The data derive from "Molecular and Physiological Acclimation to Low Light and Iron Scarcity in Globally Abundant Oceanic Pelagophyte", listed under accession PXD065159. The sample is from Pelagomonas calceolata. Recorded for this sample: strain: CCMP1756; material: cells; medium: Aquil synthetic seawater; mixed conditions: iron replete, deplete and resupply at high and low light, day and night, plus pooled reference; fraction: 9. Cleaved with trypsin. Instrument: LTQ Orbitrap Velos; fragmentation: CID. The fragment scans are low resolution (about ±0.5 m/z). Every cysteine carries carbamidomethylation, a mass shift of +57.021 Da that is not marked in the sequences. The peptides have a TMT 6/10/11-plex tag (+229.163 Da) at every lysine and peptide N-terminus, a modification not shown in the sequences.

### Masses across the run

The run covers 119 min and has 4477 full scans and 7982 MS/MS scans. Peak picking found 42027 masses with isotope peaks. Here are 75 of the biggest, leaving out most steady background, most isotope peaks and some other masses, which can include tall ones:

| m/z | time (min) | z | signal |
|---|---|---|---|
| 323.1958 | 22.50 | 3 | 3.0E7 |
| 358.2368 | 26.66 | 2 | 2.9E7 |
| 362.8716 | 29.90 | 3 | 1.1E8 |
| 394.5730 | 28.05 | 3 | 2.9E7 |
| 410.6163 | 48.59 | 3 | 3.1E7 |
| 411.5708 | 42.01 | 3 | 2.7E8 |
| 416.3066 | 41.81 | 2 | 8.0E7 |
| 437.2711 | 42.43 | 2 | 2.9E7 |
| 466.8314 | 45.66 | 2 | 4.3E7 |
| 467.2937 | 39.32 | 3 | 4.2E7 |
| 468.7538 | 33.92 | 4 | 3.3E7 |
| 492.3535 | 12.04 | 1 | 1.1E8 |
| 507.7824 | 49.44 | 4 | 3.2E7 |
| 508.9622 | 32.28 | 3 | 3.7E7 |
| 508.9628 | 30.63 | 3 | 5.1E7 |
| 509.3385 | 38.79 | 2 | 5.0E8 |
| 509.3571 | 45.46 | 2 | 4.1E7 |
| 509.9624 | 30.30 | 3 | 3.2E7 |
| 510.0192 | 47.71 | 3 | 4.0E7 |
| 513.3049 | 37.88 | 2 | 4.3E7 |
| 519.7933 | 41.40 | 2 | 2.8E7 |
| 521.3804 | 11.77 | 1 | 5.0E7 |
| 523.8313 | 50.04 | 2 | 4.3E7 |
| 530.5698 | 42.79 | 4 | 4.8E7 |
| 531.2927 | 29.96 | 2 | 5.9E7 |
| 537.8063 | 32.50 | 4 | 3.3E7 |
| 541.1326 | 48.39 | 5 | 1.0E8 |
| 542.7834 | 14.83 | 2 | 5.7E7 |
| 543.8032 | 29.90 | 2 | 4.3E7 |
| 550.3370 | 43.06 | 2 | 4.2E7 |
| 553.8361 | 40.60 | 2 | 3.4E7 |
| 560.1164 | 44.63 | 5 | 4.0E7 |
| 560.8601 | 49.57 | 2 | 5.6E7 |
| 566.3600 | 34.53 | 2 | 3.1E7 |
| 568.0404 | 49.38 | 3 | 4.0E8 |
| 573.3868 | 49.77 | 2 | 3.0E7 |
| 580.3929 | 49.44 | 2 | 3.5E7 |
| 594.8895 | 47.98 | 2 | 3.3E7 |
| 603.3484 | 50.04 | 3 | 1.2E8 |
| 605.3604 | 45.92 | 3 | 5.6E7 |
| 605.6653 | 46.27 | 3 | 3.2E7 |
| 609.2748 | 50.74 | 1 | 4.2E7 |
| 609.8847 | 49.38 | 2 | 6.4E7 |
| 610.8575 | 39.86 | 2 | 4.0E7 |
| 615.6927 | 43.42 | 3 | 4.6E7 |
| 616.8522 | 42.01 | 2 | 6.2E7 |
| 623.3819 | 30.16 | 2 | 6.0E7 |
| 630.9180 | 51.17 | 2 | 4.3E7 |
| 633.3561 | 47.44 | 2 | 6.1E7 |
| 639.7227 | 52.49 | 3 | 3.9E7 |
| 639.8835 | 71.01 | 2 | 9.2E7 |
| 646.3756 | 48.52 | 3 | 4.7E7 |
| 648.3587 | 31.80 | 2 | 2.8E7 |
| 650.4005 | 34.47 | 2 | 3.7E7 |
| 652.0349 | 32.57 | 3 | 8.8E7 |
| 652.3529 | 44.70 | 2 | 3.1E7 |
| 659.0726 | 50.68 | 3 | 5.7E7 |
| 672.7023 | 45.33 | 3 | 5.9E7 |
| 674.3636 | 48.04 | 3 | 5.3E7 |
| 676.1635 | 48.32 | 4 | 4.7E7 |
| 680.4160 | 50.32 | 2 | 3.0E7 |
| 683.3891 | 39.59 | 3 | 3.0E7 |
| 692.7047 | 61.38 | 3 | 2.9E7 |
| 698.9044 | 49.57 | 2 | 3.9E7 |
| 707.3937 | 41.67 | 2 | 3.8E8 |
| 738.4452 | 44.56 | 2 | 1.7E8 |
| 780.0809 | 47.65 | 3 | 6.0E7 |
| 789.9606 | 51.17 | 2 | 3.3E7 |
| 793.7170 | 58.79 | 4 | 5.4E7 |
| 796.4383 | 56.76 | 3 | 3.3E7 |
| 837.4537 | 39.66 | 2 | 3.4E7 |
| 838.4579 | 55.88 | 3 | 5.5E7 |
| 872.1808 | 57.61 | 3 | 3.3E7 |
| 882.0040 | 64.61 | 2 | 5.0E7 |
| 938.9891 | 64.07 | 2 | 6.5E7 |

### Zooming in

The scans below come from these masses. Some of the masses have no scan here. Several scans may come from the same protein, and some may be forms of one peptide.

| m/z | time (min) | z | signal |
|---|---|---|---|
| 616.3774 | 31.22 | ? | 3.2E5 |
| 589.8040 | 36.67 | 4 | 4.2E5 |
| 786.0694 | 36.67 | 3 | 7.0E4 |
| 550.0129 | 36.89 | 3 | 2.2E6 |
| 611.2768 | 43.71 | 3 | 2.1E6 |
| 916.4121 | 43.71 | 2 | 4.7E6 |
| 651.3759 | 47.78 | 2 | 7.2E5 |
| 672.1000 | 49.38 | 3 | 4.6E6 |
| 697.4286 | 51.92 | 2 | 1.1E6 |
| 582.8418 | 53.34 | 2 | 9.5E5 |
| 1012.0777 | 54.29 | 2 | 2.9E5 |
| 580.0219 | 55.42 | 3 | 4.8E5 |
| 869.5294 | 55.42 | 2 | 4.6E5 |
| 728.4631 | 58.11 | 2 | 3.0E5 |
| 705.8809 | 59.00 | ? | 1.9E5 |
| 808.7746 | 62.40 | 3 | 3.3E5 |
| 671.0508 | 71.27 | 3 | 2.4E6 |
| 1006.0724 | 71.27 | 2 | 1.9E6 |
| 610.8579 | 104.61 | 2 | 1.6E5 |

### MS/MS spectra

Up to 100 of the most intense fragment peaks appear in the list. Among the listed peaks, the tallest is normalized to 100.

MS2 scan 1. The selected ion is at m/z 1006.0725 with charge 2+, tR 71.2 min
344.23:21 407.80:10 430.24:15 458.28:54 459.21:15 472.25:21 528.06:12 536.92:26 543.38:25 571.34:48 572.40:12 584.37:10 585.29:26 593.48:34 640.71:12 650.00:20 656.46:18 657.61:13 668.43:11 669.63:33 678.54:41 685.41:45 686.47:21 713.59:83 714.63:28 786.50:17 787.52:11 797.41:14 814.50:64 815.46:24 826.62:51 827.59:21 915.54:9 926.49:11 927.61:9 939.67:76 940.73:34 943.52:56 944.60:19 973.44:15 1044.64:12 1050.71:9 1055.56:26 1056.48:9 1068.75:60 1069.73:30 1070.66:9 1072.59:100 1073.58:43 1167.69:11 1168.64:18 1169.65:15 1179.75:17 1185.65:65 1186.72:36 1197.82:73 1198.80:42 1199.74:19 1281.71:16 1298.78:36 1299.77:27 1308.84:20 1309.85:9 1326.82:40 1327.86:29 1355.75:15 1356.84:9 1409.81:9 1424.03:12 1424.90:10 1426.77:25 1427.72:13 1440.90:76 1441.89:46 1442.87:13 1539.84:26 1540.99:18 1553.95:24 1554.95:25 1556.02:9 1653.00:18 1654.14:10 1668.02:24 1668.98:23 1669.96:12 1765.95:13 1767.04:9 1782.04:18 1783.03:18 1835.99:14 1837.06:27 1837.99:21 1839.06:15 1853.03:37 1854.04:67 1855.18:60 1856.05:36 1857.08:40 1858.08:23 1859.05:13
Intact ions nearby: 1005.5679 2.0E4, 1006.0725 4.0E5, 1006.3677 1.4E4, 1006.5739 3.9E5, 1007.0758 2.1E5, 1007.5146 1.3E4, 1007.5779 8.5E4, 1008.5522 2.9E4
Identified fragments: 344.23 -> b1; 430.24 -> a2; 458.28 -> b2; 459.21 -> b2 isotope; 472.25 -> y4; 543.38 -> a3; 571.34 -> b3; 572.40 -> b3 isotope; 656.46 -> y6; 668.43 -> b4-NH3; 685.41 -> b4; 686.47 -> b4 isotope; 713.59 -> y7; 714.63 -> y7 isotope; 786.50 -> a5; 797.41 -> b5-NH3; 814.50 -> b5; 815.46 -> b5 isotope; 826.62 -> y8; 827.59 -> y8 isotope; 915.54 -> a6; 926.49 -> b6-NH3; 939.67 -> y9; 940.73 -> y9 isotope; 943.52 -> b6; 944.60 -> b6 isotope; 1044.64 -> a7; 1050.71 -> y10-H2O; 1055.56 -> b7-NH3; 1056.48 -> b7-NH3 isotope; 1068.75 -> y10; 1069.73 -> y10 isotope; 1072.59 -> b7; 1073.58 -> b7 isotope; 1167.69 -> b8-H2O; 1168.64 -> b8-NH3; 1169.65 -> b8-NH3 isotope; 1179.75 -> y11-H2O; 1185.65 -> b8; 1186.72 -> b8 isotope; 1197.82 -> y11; 1198.80 -> y11 isotope; 1281.71 -> b9-NH3; 1298.78 -> b9; 1299.77 -> b9 isotope; 1308.84 -> y12-H2O; 1309.85 -> y12-H2O isotope; 1326.82 -> y12; 1327.86 -> y12 isotope; 1355.75 -> b10; 1356.84 -> b10 isotope; 1409.81 -> b11-NH3; 1426.77 -> b11; 1427.72 -> b11 isotope; 1440.90 -> y13; 1441.89 -> y13 isotope; 1539.84 -> b12; 1540.99 -> b12 isotope; 1553.95 -> y14; 1554.95 -> y14 isotope; 1653.00 -> b13; 1654.14 -> b13 isotope; 1668.02 -> y15; 1668.98 -> y15 isotope; 1765.95 -> b14; 1767.04 -> b14 isotope; 1837.06 -> b15; 1837.99 -> b15 isotope
Top candidate: NNLNEEELLGALIIAR
Reliability: confident, 99%

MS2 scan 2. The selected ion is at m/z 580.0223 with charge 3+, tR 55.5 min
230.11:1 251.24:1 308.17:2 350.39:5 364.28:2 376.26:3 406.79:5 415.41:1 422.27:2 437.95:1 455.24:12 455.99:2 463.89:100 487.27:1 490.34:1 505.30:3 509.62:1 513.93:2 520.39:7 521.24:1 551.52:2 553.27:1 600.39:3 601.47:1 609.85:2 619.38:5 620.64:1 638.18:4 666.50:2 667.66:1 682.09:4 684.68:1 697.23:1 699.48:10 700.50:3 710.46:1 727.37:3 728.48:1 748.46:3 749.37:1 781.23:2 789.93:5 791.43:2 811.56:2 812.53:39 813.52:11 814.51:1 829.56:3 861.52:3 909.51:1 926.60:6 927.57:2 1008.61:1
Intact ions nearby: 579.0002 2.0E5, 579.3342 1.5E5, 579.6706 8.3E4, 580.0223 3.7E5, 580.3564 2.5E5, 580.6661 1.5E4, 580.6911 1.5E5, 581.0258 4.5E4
Identified fragments: 376.26 -> y1; 455.24 -> b6^2 or y6-NH3^2; 463.89 -> y6^2; 505.30 -> y2; 520.39 -> y7^2; 551.52 -> b8-H2O^2; 600.39 -> b3; 601.47 -> b3 isotope; 619.38 -> y3; 699.48 -> b4; 700.50 -> b4 isotope; 812.53 -> b5; 813.52 -> b5 isotope; 829.56 -> y5; 926.60 -> y6; 927.57 -> y6 isotope
Top candidate: EQIVLPPLNEK
Reliability: confident, 99%

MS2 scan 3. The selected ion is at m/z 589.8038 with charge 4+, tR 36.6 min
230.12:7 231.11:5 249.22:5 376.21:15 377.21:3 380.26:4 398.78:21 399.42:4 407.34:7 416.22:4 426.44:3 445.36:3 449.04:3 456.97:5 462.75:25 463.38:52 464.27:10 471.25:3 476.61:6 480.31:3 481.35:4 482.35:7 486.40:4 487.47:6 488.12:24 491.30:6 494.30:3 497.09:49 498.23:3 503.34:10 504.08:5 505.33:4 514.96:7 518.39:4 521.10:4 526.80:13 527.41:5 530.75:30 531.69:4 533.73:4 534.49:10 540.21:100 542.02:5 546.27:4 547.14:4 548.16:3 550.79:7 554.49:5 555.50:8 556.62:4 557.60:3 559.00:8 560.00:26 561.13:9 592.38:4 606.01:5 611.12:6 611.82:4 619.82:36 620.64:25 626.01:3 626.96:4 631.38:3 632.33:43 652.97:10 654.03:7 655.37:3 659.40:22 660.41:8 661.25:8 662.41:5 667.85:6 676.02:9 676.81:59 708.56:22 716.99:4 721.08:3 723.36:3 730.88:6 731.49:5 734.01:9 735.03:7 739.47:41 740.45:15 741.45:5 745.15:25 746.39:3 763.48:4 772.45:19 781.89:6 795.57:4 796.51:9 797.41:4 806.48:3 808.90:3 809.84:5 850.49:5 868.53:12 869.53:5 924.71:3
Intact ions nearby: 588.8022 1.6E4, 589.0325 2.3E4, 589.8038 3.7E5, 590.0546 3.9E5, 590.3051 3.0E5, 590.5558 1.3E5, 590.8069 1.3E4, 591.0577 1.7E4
Identified fragments: 376.21 -> y1; 377.21 -> y1 isotope; 398.78 -> b6^2; 445.36 -> y2-H2O; 462.75 -> b7^2; 463.38 -> y2; 464.27 -> y2 isotope; 497.09 -> b12^3; 503.34 -> y6^2; 526.80 -> b8^2; 540.21 -> b13^3; 560.00 -> y7^2; 592.38 -> y3; 619.82 -> b10^2; 632.33 -> b15^3; 652.97 -> y9^2; 659.40 -> b5; 660.41 -> b5 isotope; 676.81 -> b11^2; 739.47 -> y4; 740.45 -> y4 isotope; 745.15 -> b12^2; 796.51 -> b6; 797.41 -> b6 isotope; 850.49 -> y5-H2O; 868.53 -> y5; 869.53 -> y5 isotope
Top candidate: GTAAEHQQGELHEFESK
Reliability: confident, 99%

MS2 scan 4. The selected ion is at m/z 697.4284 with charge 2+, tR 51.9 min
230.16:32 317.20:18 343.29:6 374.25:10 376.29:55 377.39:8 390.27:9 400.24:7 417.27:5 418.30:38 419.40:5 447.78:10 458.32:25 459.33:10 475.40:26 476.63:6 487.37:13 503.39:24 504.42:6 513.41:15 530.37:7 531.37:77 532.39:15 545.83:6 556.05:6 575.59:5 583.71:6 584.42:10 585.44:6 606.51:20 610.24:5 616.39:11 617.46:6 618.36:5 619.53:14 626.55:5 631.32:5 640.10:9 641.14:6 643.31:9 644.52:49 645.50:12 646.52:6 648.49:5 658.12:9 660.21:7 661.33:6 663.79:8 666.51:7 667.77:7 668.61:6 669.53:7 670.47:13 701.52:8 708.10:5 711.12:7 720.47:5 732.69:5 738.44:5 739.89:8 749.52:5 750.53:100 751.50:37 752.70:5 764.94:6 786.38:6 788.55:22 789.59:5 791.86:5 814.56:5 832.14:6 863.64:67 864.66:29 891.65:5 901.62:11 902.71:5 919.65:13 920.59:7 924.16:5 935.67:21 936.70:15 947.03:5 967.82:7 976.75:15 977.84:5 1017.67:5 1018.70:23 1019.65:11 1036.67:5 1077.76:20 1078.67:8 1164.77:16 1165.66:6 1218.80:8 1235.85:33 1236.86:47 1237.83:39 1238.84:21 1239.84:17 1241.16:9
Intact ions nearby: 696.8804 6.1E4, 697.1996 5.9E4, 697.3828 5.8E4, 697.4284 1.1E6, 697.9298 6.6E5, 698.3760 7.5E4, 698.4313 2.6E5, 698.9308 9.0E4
Identified fragments: 317.20 -> b1; 376.29 -> y1; 377.39 -> y1 isotope; 390.27 -> a2; 400.24 -> b2-H2O; 418.30 -> b2; 419.40 -> b2 isotope; 458.32 -> y2-NH3; 459.33 -> y2-NH3 isotope; 475.40 -> y2; 503.39 -> a3; 513.41 -> b3-H2O; 531.37 -> b3; 532.39 -> b3 isotope; 606.51 -> y3; 626.55 -> b4-H2O; 644.52 -> b4; 645.50 -> b4 isotope; 701.52 -> b5; 750.53 -> y5; 751.50 -> y5 isotope; 788.55 -> b6; 789.59 -> b6 isotope; 863.64 -> y6; 864.66 -> y6 isotope; 901.62 -> b7-H2O; 902.71 -> b7-H2O isotope; 919.65 -> b7; 920.59 -> b7 isotope; 976.75 -> y7; 977.84 -> y7 isotope; 1018.70 -> b8; 1019.65 -> b8 isotope; 1077.76 -> y8; 1078.67 -> y8 isotope
Top candidate: STIIGSMVK
Reliability: confident, 99%

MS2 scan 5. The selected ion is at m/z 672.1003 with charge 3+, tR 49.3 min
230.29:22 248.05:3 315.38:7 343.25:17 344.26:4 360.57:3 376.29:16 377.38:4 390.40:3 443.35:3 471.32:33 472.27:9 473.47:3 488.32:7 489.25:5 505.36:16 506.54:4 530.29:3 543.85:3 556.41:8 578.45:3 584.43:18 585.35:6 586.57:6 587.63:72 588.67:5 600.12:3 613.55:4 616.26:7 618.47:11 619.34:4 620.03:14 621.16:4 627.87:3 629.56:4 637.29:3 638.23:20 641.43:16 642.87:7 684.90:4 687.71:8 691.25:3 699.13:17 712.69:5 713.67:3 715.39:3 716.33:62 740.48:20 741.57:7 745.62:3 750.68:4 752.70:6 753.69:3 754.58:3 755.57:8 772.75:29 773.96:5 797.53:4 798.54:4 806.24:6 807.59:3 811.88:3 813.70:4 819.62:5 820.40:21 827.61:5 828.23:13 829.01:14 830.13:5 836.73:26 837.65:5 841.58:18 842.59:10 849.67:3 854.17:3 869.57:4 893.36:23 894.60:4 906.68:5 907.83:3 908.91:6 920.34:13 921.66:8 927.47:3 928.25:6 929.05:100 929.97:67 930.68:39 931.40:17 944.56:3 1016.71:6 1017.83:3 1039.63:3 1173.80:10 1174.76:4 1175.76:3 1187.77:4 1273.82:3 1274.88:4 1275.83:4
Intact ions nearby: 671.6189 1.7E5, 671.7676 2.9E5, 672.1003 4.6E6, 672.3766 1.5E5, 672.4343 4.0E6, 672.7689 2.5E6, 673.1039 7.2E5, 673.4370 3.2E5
Identified fragments: 343.25 -> b1; 376.29 -> y1; 377.38 -> y1 isotope; 443.35 -> a2; 471.32 -> b2; 472.27 -> b2 isotope; 505.36 -> y2; 506.54 -> y2 isotope; 556.41 -> a3; 584.43 -> b3; 585.35 -> b3 isotope; 587.63 -> y6^2; 618.47 -> y3; 619.34 -> y3 isotope; 638.23 -> y7^2; 641.43 -> b4; 699.13 -> b9^2; 716.33 -> y9^2; 740.48 -> b5; 741.57 -> b5 isotope; 755.57 -> b10^2; 772.75 -> y10^2; 820.40 -> b11^2; 836.73 -> y11^2; 841.58 -> b6; 842.59 -> b6 isotope; 1039.63 -> b8; 1173.80 -> y6; 1174.76 -> y6 isotope; 1274.88 -> y7
Top candidate: LQIGVTPTKIEK
Reliability: confident, 99%

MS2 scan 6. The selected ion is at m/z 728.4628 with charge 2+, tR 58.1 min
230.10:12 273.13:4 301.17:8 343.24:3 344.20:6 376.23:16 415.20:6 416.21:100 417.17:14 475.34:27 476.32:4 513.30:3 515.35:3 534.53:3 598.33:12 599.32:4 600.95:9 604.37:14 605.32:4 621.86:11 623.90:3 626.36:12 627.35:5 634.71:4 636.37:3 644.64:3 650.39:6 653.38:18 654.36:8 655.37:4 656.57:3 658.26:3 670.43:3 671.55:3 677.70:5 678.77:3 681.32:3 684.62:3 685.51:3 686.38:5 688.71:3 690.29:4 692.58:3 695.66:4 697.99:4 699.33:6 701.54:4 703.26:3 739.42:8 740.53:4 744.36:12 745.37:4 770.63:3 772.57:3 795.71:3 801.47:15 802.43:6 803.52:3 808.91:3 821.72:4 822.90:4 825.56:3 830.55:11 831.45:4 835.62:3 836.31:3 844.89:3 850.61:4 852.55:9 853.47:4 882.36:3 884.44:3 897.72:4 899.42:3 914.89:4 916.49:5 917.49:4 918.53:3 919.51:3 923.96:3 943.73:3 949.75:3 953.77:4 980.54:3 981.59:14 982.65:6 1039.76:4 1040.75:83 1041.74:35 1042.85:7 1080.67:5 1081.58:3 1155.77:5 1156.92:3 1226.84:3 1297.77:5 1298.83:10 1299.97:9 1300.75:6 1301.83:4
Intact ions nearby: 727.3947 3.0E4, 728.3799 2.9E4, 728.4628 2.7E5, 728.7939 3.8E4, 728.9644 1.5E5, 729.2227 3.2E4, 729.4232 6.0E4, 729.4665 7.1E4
Identified fragments: 273.13 -> a1; 301.17 -> b1; 376.23 -> y1; 416.21 -> b2; 417.17 -> b2 isotope; 475.34 -> y2; 476.32 -> y2 isotope; 513.30 -> b3; 598.33 -> a4; 604.37 -> y3; 605.32 -> y3 isotope; 626.36 -> b4; 627.35 -> b4 isotope; 739.42 -> b5; 740.53 -> b5 isotope; 830.55 -> y5; 831.45 -> y5 isotope; 852.55 -> b6; 853.47 -> b6 isotope; 981.59 -> b7; 982.65 -> b7 isotope; 1040.75 -> y7; 1041.74 -> y7 isotope; 1080.67 -> b8; 1081.58 -> b8 isotope; 1155.77 -> y8; 1156.92 -> y8 isotope
Top candidate: ADPLILEVK
Reliability: confident, 99%

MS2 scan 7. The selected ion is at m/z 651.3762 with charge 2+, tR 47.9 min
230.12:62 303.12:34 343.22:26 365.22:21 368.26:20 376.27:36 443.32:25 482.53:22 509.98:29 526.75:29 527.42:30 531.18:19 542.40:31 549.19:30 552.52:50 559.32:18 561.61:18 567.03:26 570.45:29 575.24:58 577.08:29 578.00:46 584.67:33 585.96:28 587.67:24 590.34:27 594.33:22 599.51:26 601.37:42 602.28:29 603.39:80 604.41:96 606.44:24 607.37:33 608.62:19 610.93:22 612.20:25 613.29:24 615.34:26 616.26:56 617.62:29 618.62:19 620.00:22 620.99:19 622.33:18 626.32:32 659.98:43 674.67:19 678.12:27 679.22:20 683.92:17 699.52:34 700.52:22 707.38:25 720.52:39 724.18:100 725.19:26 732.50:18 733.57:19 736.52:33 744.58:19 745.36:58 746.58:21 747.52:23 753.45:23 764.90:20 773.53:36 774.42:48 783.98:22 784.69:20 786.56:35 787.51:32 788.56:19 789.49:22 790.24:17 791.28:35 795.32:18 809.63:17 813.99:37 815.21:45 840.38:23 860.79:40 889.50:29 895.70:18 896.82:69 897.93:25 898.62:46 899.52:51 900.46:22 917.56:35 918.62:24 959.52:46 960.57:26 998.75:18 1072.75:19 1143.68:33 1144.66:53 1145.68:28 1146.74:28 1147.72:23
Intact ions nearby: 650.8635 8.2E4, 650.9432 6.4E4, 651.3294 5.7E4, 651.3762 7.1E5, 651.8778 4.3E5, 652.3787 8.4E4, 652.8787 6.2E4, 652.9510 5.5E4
Identified fragments: 343.22 -> b1; 368.26 -> y3-NH3; 542.40 -> a3; 552.52 -> b3-H2O; 570.45 -> b3; 603.39 -> y5; 699.52 -> b4; 732.50 -> y6; 786.56 -> b5; 860.79 -> y7; 917.56 -> b6; 918.62 -> b6 isotope; 959.52 -> y8; 960.57 -> y8 isotope
Top candidate: IVQESMPLR
Reliability: fairly confident, 90%

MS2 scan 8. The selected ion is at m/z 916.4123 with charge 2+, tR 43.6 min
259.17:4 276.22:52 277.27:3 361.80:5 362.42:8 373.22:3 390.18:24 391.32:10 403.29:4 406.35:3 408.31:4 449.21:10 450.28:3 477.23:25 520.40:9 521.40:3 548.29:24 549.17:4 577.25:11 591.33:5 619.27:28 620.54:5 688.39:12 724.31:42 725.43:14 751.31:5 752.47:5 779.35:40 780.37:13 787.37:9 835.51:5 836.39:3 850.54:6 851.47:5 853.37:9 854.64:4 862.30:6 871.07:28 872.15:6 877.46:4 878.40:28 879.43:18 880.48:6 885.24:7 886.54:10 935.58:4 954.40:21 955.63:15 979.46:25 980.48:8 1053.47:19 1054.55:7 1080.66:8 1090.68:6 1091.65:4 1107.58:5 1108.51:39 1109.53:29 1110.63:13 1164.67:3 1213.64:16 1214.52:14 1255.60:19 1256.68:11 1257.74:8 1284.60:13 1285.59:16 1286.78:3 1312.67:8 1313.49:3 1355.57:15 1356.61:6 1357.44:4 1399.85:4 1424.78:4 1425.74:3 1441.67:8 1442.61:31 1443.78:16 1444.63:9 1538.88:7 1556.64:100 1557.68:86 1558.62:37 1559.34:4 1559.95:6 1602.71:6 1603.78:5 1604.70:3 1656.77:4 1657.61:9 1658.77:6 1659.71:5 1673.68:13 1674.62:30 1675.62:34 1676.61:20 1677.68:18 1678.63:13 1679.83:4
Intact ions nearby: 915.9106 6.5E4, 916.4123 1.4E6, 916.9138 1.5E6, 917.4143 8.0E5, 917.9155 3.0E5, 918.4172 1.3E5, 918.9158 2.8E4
Identified fragments: 259.17 -> y2-NH3; 276.22 -> y2; 373.22 -> y3-H2O; 390.18 -> b1; 449.21 -> a2; 477.23 -> b2; 520.40 -> a3 or y4; 548.29 -> b3; 549.17 -> b3 isotope; 577.25 -> y5; 591.33 -> a4; 619.27 -> b4; 724.31 -> y6; 725.43 -> y6 isotope; 751.31 -> a5; 779.35 -> b5; 780.37 -> b5 isotope; 850.54 -> a6; 853.37 -> y7; 878.40 -> b6; 879.43 -> b6 isotope; 954.40 -> y8; 979.46 -> b7; 980.48 -> b7 isotope; 1053.47 -> y9; 1054.55 -> y9 isotope; 1108.51 -> b8; 1109.53 -> b8 isotope; 1213.64 -> y10; 1214.52 -> y10 isotope; 1255.60 -> b9; 1256.68 -> b9 isotope; 1284.60 -> y11; 1312.67 -> b10; 1313.49 -> b10 isotope; 1355.57 -> y12; 1356.61 -> y12 isotope; 1441.67 -> b11; 1442.61 -> y13; 1443.78 -> y13 isotope; 1556.64 -> b12; 1557.68 -> b12 isotope; 1657.61 -> b13; 1658.77 -> b13 isotope
Top candidate: CSAACVTEFGEDTR
Reliability: confident, 99%

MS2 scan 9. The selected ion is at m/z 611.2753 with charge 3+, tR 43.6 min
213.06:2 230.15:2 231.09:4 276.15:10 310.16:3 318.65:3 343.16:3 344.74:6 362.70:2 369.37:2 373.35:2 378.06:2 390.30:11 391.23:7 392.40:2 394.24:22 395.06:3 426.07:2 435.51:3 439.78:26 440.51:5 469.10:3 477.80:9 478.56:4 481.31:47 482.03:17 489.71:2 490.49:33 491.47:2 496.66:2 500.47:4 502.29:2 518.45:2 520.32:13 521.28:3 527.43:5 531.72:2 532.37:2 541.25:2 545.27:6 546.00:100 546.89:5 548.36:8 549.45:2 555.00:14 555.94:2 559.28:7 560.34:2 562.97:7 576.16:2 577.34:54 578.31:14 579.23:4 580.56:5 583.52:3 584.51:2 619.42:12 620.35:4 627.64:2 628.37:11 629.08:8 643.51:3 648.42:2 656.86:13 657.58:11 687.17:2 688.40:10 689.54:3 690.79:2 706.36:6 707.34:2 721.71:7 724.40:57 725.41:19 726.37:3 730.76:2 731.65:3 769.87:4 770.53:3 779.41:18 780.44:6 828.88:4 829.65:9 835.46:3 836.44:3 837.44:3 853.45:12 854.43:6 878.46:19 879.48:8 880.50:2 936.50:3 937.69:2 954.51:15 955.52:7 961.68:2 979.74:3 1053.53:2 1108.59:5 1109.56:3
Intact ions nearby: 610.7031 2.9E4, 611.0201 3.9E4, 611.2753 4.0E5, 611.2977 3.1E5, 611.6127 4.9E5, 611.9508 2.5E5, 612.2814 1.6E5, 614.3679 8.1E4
Same neutral mass as scan 8, at another charge and at about the same time. Recurring here: that scan's b6, b8, y2, y5, y6, y7, y8 and y9.
Identified fragments: 276.15 -> y2; 390.30 -> b1; 439.78 -> b6^2; 477.80 -> y8^2; 481.31 -> b7-H2O^2; 490.49 -> b7^2; 520.32 -> y4; 521.28 -> y4 isotope; 527.43 -> y9^2; 546.00 -> b8-H2O^2; 548.36 -> b3; 549.45 -> b3 isotope; 555.00 -> b8^2; 559.28 -> y5-H2O; 577.34 -> y5; 578.31 -> y5 isotope; 619.42 -> b4; 620.35 -> b4 isotope; 628.37 -> b9^2; 656.86 -> b10^2; 706.36 -> y6-H2O; 724.40 -> y6; 725.41 -> y6 isotope; 779.41 -> b5; 780.44 -> b5 isotope; 829.65 -> b13^2; 853.45 -> y7; 854.43 -> y7 isotope; 878.46 -> b6; 879.48 -> b6 isotope; 954.51 -> y8; 955.52 -> y8 isotope; 1053.53 -> y9; 1108.59 -> b8; 1109.56 -> b8 isotope
Top candidate: CSAACVTEFGEDTR
Reliability: confident, 99%

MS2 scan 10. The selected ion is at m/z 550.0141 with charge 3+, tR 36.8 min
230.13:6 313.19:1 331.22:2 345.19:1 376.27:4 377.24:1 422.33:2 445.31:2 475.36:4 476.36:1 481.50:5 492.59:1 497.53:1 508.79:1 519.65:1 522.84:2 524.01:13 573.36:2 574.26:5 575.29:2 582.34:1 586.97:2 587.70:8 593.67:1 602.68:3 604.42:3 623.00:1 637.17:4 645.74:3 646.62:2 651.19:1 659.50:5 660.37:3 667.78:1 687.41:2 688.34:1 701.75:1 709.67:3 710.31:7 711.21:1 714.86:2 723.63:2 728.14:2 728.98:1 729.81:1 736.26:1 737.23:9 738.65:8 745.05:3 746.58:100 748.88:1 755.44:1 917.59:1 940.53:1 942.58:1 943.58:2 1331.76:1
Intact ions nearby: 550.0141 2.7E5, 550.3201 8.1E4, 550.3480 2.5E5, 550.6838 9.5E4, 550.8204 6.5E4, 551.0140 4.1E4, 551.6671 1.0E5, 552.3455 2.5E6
Identified fragments: 376.27 -> y1; 377.24 -> y1 isotope; 475.36 -> y2; 476.36 -> y2 isotope; 481.50 -> y4^2; 522.84 -> b5^2; 574.26 -> b3; 575.29 -> b3 isotope; 587.70 -> b6^2; 602.68 -> y6^2; 604.42 -> y3; 637.17 -> b7^2; 659.50 -> y7^2; 687.41 -> b4
Top candidate: TNEIKEVK
Reliability: confident, 99%

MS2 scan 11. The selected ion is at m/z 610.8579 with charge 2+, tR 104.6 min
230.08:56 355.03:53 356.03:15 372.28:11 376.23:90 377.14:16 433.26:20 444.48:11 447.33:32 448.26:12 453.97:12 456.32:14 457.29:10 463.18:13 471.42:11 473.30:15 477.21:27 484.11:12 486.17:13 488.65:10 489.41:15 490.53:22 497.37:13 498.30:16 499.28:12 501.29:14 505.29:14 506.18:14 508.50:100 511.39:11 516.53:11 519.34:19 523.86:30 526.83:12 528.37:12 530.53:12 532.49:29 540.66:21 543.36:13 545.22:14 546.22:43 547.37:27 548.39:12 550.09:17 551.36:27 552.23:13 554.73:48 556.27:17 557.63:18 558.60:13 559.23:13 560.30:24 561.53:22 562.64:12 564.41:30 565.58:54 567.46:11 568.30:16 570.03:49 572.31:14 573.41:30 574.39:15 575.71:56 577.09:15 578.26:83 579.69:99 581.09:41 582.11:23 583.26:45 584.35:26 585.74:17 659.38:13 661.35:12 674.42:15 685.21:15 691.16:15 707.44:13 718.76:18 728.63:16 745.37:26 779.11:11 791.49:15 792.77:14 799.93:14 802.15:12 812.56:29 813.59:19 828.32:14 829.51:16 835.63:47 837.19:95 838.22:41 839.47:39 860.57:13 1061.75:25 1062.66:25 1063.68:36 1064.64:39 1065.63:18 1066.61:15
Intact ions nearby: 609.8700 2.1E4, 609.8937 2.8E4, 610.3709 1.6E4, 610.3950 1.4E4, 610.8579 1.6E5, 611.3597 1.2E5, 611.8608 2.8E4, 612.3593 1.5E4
Identified fragments: 376.23 -> y1; 377.14 -> y1 isotope; 433.26 -> y2; 519.34 -> a3; 528.37 -> y3-H2O; 546.22 -> y3; 674.42 -> y4; 860.57 -> y6
Top candidate: MGEQLGK
Reliability: tentative, 50%

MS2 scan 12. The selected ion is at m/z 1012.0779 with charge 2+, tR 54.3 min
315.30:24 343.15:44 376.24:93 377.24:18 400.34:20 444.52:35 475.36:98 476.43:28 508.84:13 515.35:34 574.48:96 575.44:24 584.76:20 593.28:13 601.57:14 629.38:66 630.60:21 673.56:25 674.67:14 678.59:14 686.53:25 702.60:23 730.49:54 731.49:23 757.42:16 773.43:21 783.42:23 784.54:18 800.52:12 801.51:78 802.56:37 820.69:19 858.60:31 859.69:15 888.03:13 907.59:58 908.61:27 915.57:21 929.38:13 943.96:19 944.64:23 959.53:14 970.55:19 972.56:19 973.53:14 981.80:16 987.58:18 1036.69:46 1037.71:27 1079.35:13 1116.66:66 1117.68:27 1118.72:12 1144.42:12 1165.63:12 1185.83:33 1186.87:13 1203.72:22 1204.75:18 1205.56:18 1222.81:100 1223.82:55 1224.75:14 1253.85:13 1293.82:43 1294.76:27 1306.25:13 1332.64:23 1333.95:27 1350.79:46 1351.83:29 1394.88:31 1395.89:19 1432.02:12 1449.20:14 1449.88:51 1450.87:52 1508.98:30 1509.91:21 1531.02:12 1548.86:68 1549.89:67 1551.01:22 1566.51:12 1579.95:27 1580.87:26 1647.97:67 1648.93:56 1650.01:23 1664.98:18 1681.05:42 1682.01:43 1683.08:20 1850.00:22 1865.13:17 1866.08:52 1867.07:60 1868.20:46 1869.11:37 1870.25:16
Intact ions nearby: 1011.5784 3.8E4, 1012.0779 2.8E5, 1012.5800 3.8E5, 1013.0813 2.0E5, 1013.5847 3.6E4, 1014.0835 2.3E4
Identified fragments: 315.30 -> a1; 376.24 -> y1; 377.24 -> y1 isotope; 444.52 -> b2; 475.36 -> y2; 476.43 -> y2 isotope; 515.35 -> b3; 574.48 -> y3; 575.44 -> y3 isotope; 629.38 -> b4; 673.56 -> y4; 674.67 -> y4 isotope; 730.49 -> b5; 731.49 -> b5 isotope; 773.43 -> a6; 783.42 -> b6-H2O; 801.51 -> b6; 802.56 -> b6 isotope; 820.69 -> y5; 858.60 -> b7; 859.69 -> b7 isotope; 907.59 -> y6; 908.61 -> y6 isotope; 970.55 -> b8-NH3; 987.58 -> b8; 1036.69 -> y7; 1037.71 -> y7 isotope; 1116.66 -> b9; 1117.68 -> b9 isotope; 1165.63 -> y8; 1203.72 -> b10; 1222.81 -> y9; 1223.82 -> y9 isotope; 1293.82 -> y10; 1294.76 -> y10 isotope; 1332.64 -> b11-H2O; 1350.79 -> b11; 1351.83 -> b11 isotope; 1394.88 -> y11; 1395.89 -> y11 isotope; 1449.88 -> b12; 1450.87 -> b12 isotope; 1508.98 -> y12; 1509.91 -> y12 isotope; 1548.86 -> b13; 1549.89 -> b13 isotope; 1579.95 -> y13; 1580.87 -> y13 isotope; 1647.97 -> b14; 1648.93 -> b14 isotope; 1681.05 -> y14; 1682.01 -> y14 isotope
Top candidate: ITANTAGEESFVVVK
Reliability: confident, 99%

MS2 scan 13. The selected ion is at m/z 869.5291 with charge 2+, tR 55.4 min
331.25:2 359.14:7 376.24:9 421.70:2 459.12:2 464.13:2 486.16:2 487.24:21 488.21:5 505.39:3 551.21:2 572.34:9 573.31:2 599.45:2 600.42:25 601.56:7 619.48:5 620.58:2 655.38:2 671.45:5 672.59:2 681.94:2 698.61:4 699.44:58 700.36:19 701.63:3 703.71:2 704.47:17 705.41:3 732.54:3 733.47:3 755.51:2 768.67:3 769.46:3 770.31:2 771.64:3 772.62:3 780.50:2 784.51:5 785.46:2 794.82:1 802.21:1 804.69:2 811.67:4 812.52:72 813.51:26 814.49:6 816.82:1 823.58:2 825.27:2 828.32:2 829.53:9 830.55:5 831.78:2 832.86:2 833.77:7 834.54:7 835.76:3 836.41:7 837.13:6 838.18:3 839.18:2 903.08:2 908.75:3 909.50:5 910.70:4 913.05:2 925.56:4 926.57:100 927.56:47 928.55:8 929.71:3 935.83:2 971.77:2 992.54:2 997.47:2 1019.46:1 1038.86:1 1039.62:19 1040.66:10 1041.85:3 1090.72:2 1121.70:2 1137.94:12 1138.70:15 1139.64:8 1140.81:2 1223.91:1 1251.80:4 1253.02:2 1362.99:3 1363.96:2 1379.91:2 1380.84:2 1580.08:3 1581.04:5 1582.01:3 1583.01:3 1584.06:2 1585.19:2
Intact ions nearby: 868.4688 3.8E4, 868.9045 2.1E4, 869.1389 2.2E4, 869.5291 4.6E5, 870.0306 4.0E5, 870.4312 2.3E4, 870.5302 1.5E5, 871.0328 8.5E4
The same neutral mass as scan 2, in a different charge state and at about the same time. The peaks in common include that scan's b3, b4, b5, y1, y2, y3, y5 and y6.
Identified fragments: 331.25 -> a1; 359.14 -> b1; 376.24 -> y1; 487.24 -> b2; 505.39 -> y2; 572.34 -> a3; 600.42 -> b3; 601.56 -> b3 isotope; 619.48 -> y3; 620.58 -> y3 isotope; 671.45 -> a4; 699.44 -> b4; 700.36 -> b4 isotope; 732.54 -> y4; 784.51 -> a5; 812.52 -> b5; 813.51 -> b5 isotope; 829.53 -> y5; 830.55 -> y5 isotope; 926.57 -> y6; 927.56 -> y6 isotope; 1039.62 -> y7; 1040.66 -> y7 isotope; 1138.70 -> y8; 1139.64 -> y8 isotope; 1251.80 -> y9
Top candidate: EQIVLPPLNEK
Reliability: confident, 99%

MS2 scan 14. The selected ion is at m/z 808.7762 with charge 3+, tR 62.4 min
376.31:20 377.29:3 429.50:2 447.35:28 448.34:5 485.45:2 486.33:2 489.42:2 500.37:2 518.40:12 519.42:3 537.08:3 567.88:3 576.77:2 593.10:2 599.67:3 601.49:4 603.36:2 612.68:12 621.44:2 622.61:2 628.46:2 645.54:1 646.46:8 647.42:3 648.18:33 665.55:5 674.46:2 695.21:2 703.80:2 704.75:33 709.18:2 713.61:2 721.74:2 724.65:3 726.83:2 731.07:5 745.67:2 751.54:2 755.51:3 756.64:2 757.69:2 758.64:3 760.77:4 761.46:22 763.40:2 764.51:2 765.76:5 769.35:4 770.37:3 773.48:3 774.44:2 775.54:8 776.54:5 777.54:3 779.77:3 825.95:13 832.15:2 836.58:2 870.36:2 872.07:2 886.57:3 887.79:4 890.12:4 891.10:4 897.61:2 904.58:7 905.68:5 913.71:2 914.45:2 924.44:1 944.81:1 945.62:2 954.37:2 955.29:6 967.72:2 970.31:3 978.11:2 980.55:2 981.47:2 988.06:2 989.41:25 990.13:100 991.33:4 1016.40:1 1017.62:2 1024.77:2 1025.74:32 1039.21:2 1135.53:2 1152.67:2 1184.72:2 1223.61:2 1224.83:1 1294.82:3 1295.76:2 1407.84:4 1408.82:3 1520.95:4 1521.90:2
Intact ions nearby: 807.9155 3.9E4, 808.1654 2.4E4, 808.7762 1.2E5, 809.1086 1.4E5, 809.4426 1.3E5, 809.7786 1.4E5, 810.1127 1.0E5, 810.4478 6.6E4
Identified fragments: 376.31 -> y1; 377.29 -> y1 isotope; 447.35 -> y2; 448.34 -> y2 isotope; 518.40 -> y3; 519.42 -> y3 isotope; 601.49 -> y9^2; 612.68 -> b9^2; 646.46 -> y4; 647.42 -> y4 isotope; 648.18 -> b10^2; 704.75 -> b11^2; 773.48 -> b5-H2O; 774.44 -> b5-H2O isotope; 775.54 -> y5; 886.57 -> y6-H2O; 890.12 -> b14^2; 904.58 -> y6; 980.55 -> b16-H2O^2; 989.41 -> b16^2 or b7; 1017.62 -> y7; 1294.82 -> b10; 1295.76 -> b10 isotope; 1407.84 -> b11; 1408.82 -> b11 isotope; 1520.95 -> b12; 1521.90 -> b12 isotope
Top candidate: MLETSPTYAALLEEQAAK
Reliability: confident, 99%

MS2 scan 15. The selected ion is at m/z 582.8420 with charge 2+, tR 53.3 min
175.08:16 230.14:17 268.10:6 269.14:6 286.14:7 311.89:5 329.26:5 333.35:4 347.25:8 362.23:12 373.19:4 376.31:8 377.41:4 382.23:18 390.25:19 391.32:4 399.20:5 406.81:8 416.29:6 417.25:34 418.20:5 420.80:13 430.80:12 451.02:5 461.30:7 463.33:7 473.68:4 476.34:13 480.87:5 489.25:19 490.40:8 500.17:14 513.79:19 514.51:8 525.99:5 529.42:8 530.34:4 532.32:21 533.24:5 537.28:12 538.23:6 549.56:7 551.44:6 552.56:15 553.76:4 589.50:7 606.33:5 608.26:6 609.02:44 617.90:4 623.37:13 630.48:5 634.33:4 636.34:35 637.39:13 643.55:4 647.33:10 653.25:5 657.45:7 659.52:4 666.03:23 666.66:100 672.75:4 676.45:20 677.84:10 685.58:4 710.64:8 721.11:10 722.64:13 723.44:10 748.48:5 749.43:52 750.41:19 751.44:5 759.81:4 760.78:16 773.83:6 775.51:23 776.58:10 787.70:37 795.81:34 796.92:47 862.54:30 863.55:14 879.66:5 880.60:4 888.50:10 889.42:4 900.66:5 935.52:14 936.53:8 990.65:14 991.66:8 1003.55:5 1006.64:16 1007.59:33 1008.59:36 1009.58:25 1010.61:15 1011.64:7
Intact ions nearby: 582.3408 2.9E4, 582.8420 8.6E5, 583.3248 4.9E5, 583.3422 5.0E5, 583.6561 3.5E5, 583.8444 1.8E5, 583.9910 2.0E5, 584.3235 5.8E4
Identified fragments: 175.08 -> y1; 286.14 -> y2-NH3; 362.23 -> a1; 390.25 -> b1; 391.32 -> b1 isotope; 416.29 -> y3; 461.30 -> a2; 489.25 -> b2; 490.40 -> b2 isotope; 529.42 -> y4; 636.34 -> b3; 637.39 -> b3 isotope; 676.45 -> y5; 749.43 -> b4; 750.41 -> b4 isotope; 775.51 -> y6; 776.58 -> y6 isotope; 862.54 -> b5; 863.55 -> b5 isotope; 990.65 -> b6; 991.66 -> b6 isotope
Top candidate: CVFLLQR
Reliability: confident, 99%

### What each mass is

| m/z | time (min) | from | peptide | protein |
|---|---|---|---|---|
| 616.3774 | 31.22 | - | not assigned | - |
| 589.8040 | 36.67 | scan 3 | GTAAEHQQGELHEFESK | PH domain-containing protein (A0A7S4E408) |
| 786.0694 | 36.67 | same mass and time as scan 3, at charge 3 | GTAAEHQQGELHEFESK | PH domain-containing protein (A0A7S4E408) |
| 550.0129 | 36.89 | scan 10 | TNEIKEVK | Translation initiation factor IF-3 (A0A8J2T0Y6) |
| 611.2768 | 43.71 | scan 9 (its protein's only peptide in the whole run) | CSAACVTEFGEDTR | 40S ribosomal protein S12 (A0A8J2SJQ7) (rests on one peptide) |
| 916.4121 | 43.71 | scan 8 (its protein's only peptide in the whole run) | CSAACVTEFGEDTR | 40S ribosomal protein S12 (A0A8J2SJQ7) (rests on one peptide) |
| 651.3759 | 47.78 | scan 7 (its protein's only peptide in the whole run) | IVQESMPLR | NET domain-containing protein (A0A8J2STY6) (rests on one peptide) |
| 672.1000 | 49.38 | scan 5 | LQIGVTPTKIEK | Thioredoxin reductase (A0A8J2SGI3) |
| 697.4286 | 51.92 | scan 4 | STIIGSMVK | PH domain-containing protein (A0A7S4E408) |
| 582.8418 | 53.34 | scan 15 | CVFLLQR | EF-hand domain-containing protein (A0A8J2X090) |
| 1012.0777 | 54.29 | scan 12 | ITANTAGEESFVVVK | PH domain-containing protein (A0A7S4E408) |
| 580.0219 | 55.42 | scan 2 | EQIVLPPLNEK | Translation initiation factor IF-3 (A0A8J2T0Y6) |
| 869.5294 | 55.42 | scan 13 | EQIVLPPLNEK | Translation initiation factor IF-3 (A0A8J2T0Y6) |
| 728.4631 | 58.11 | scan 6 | ADPLILEVK | EF-hand domain-containing protein (A0A8J2X090) |
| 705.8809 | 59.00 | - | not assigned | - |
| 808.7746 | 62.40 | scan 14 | MLETSPTYAALLEEQAAK | EF-hand domain-containing protein (A0A8J2X090) |
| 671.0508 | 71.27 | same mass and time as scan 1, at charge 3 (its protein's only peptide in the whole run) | NNLNEEELLGALIIAR | 60 kDa chaperonin (A0A7S4E343) (rests on one peptide) |
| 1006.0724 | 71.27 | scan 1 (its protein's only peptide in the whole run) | NNLNEEELLGALIIAR | 60 kDa chaperonin (A0A7S4E343) (rests on one peptide) |
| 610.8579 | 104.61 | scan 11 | MGEQLGK (uncertain) | Phosphoglycerate kinase (A0A7S4E910), if the peptide is right |

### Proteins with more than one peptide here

- Scans 2, 10 and 13: 2 peptides of Translation initiation factor IF-3 (PECAL_5P22420, A0A8J2T0Y6). These scans cover residues 88-98 and 174-181 of its 263 residues.
- Scans 3, 4 and 12: 3 peptides of PH domain-containing protein (PCAL00307_LOCUS4653, A0A7S4E408). These scans cover residues 100-114, 227-243 and 383-391 of its 1024 residues.
- Scans 6, 14 and 15: 3 peptides of EF-hand domain-containing protein (PECAL_2P21010, A0A8J2X090). These scans cover residues 316-324, 412-418 and 431-448 of its 456 residues.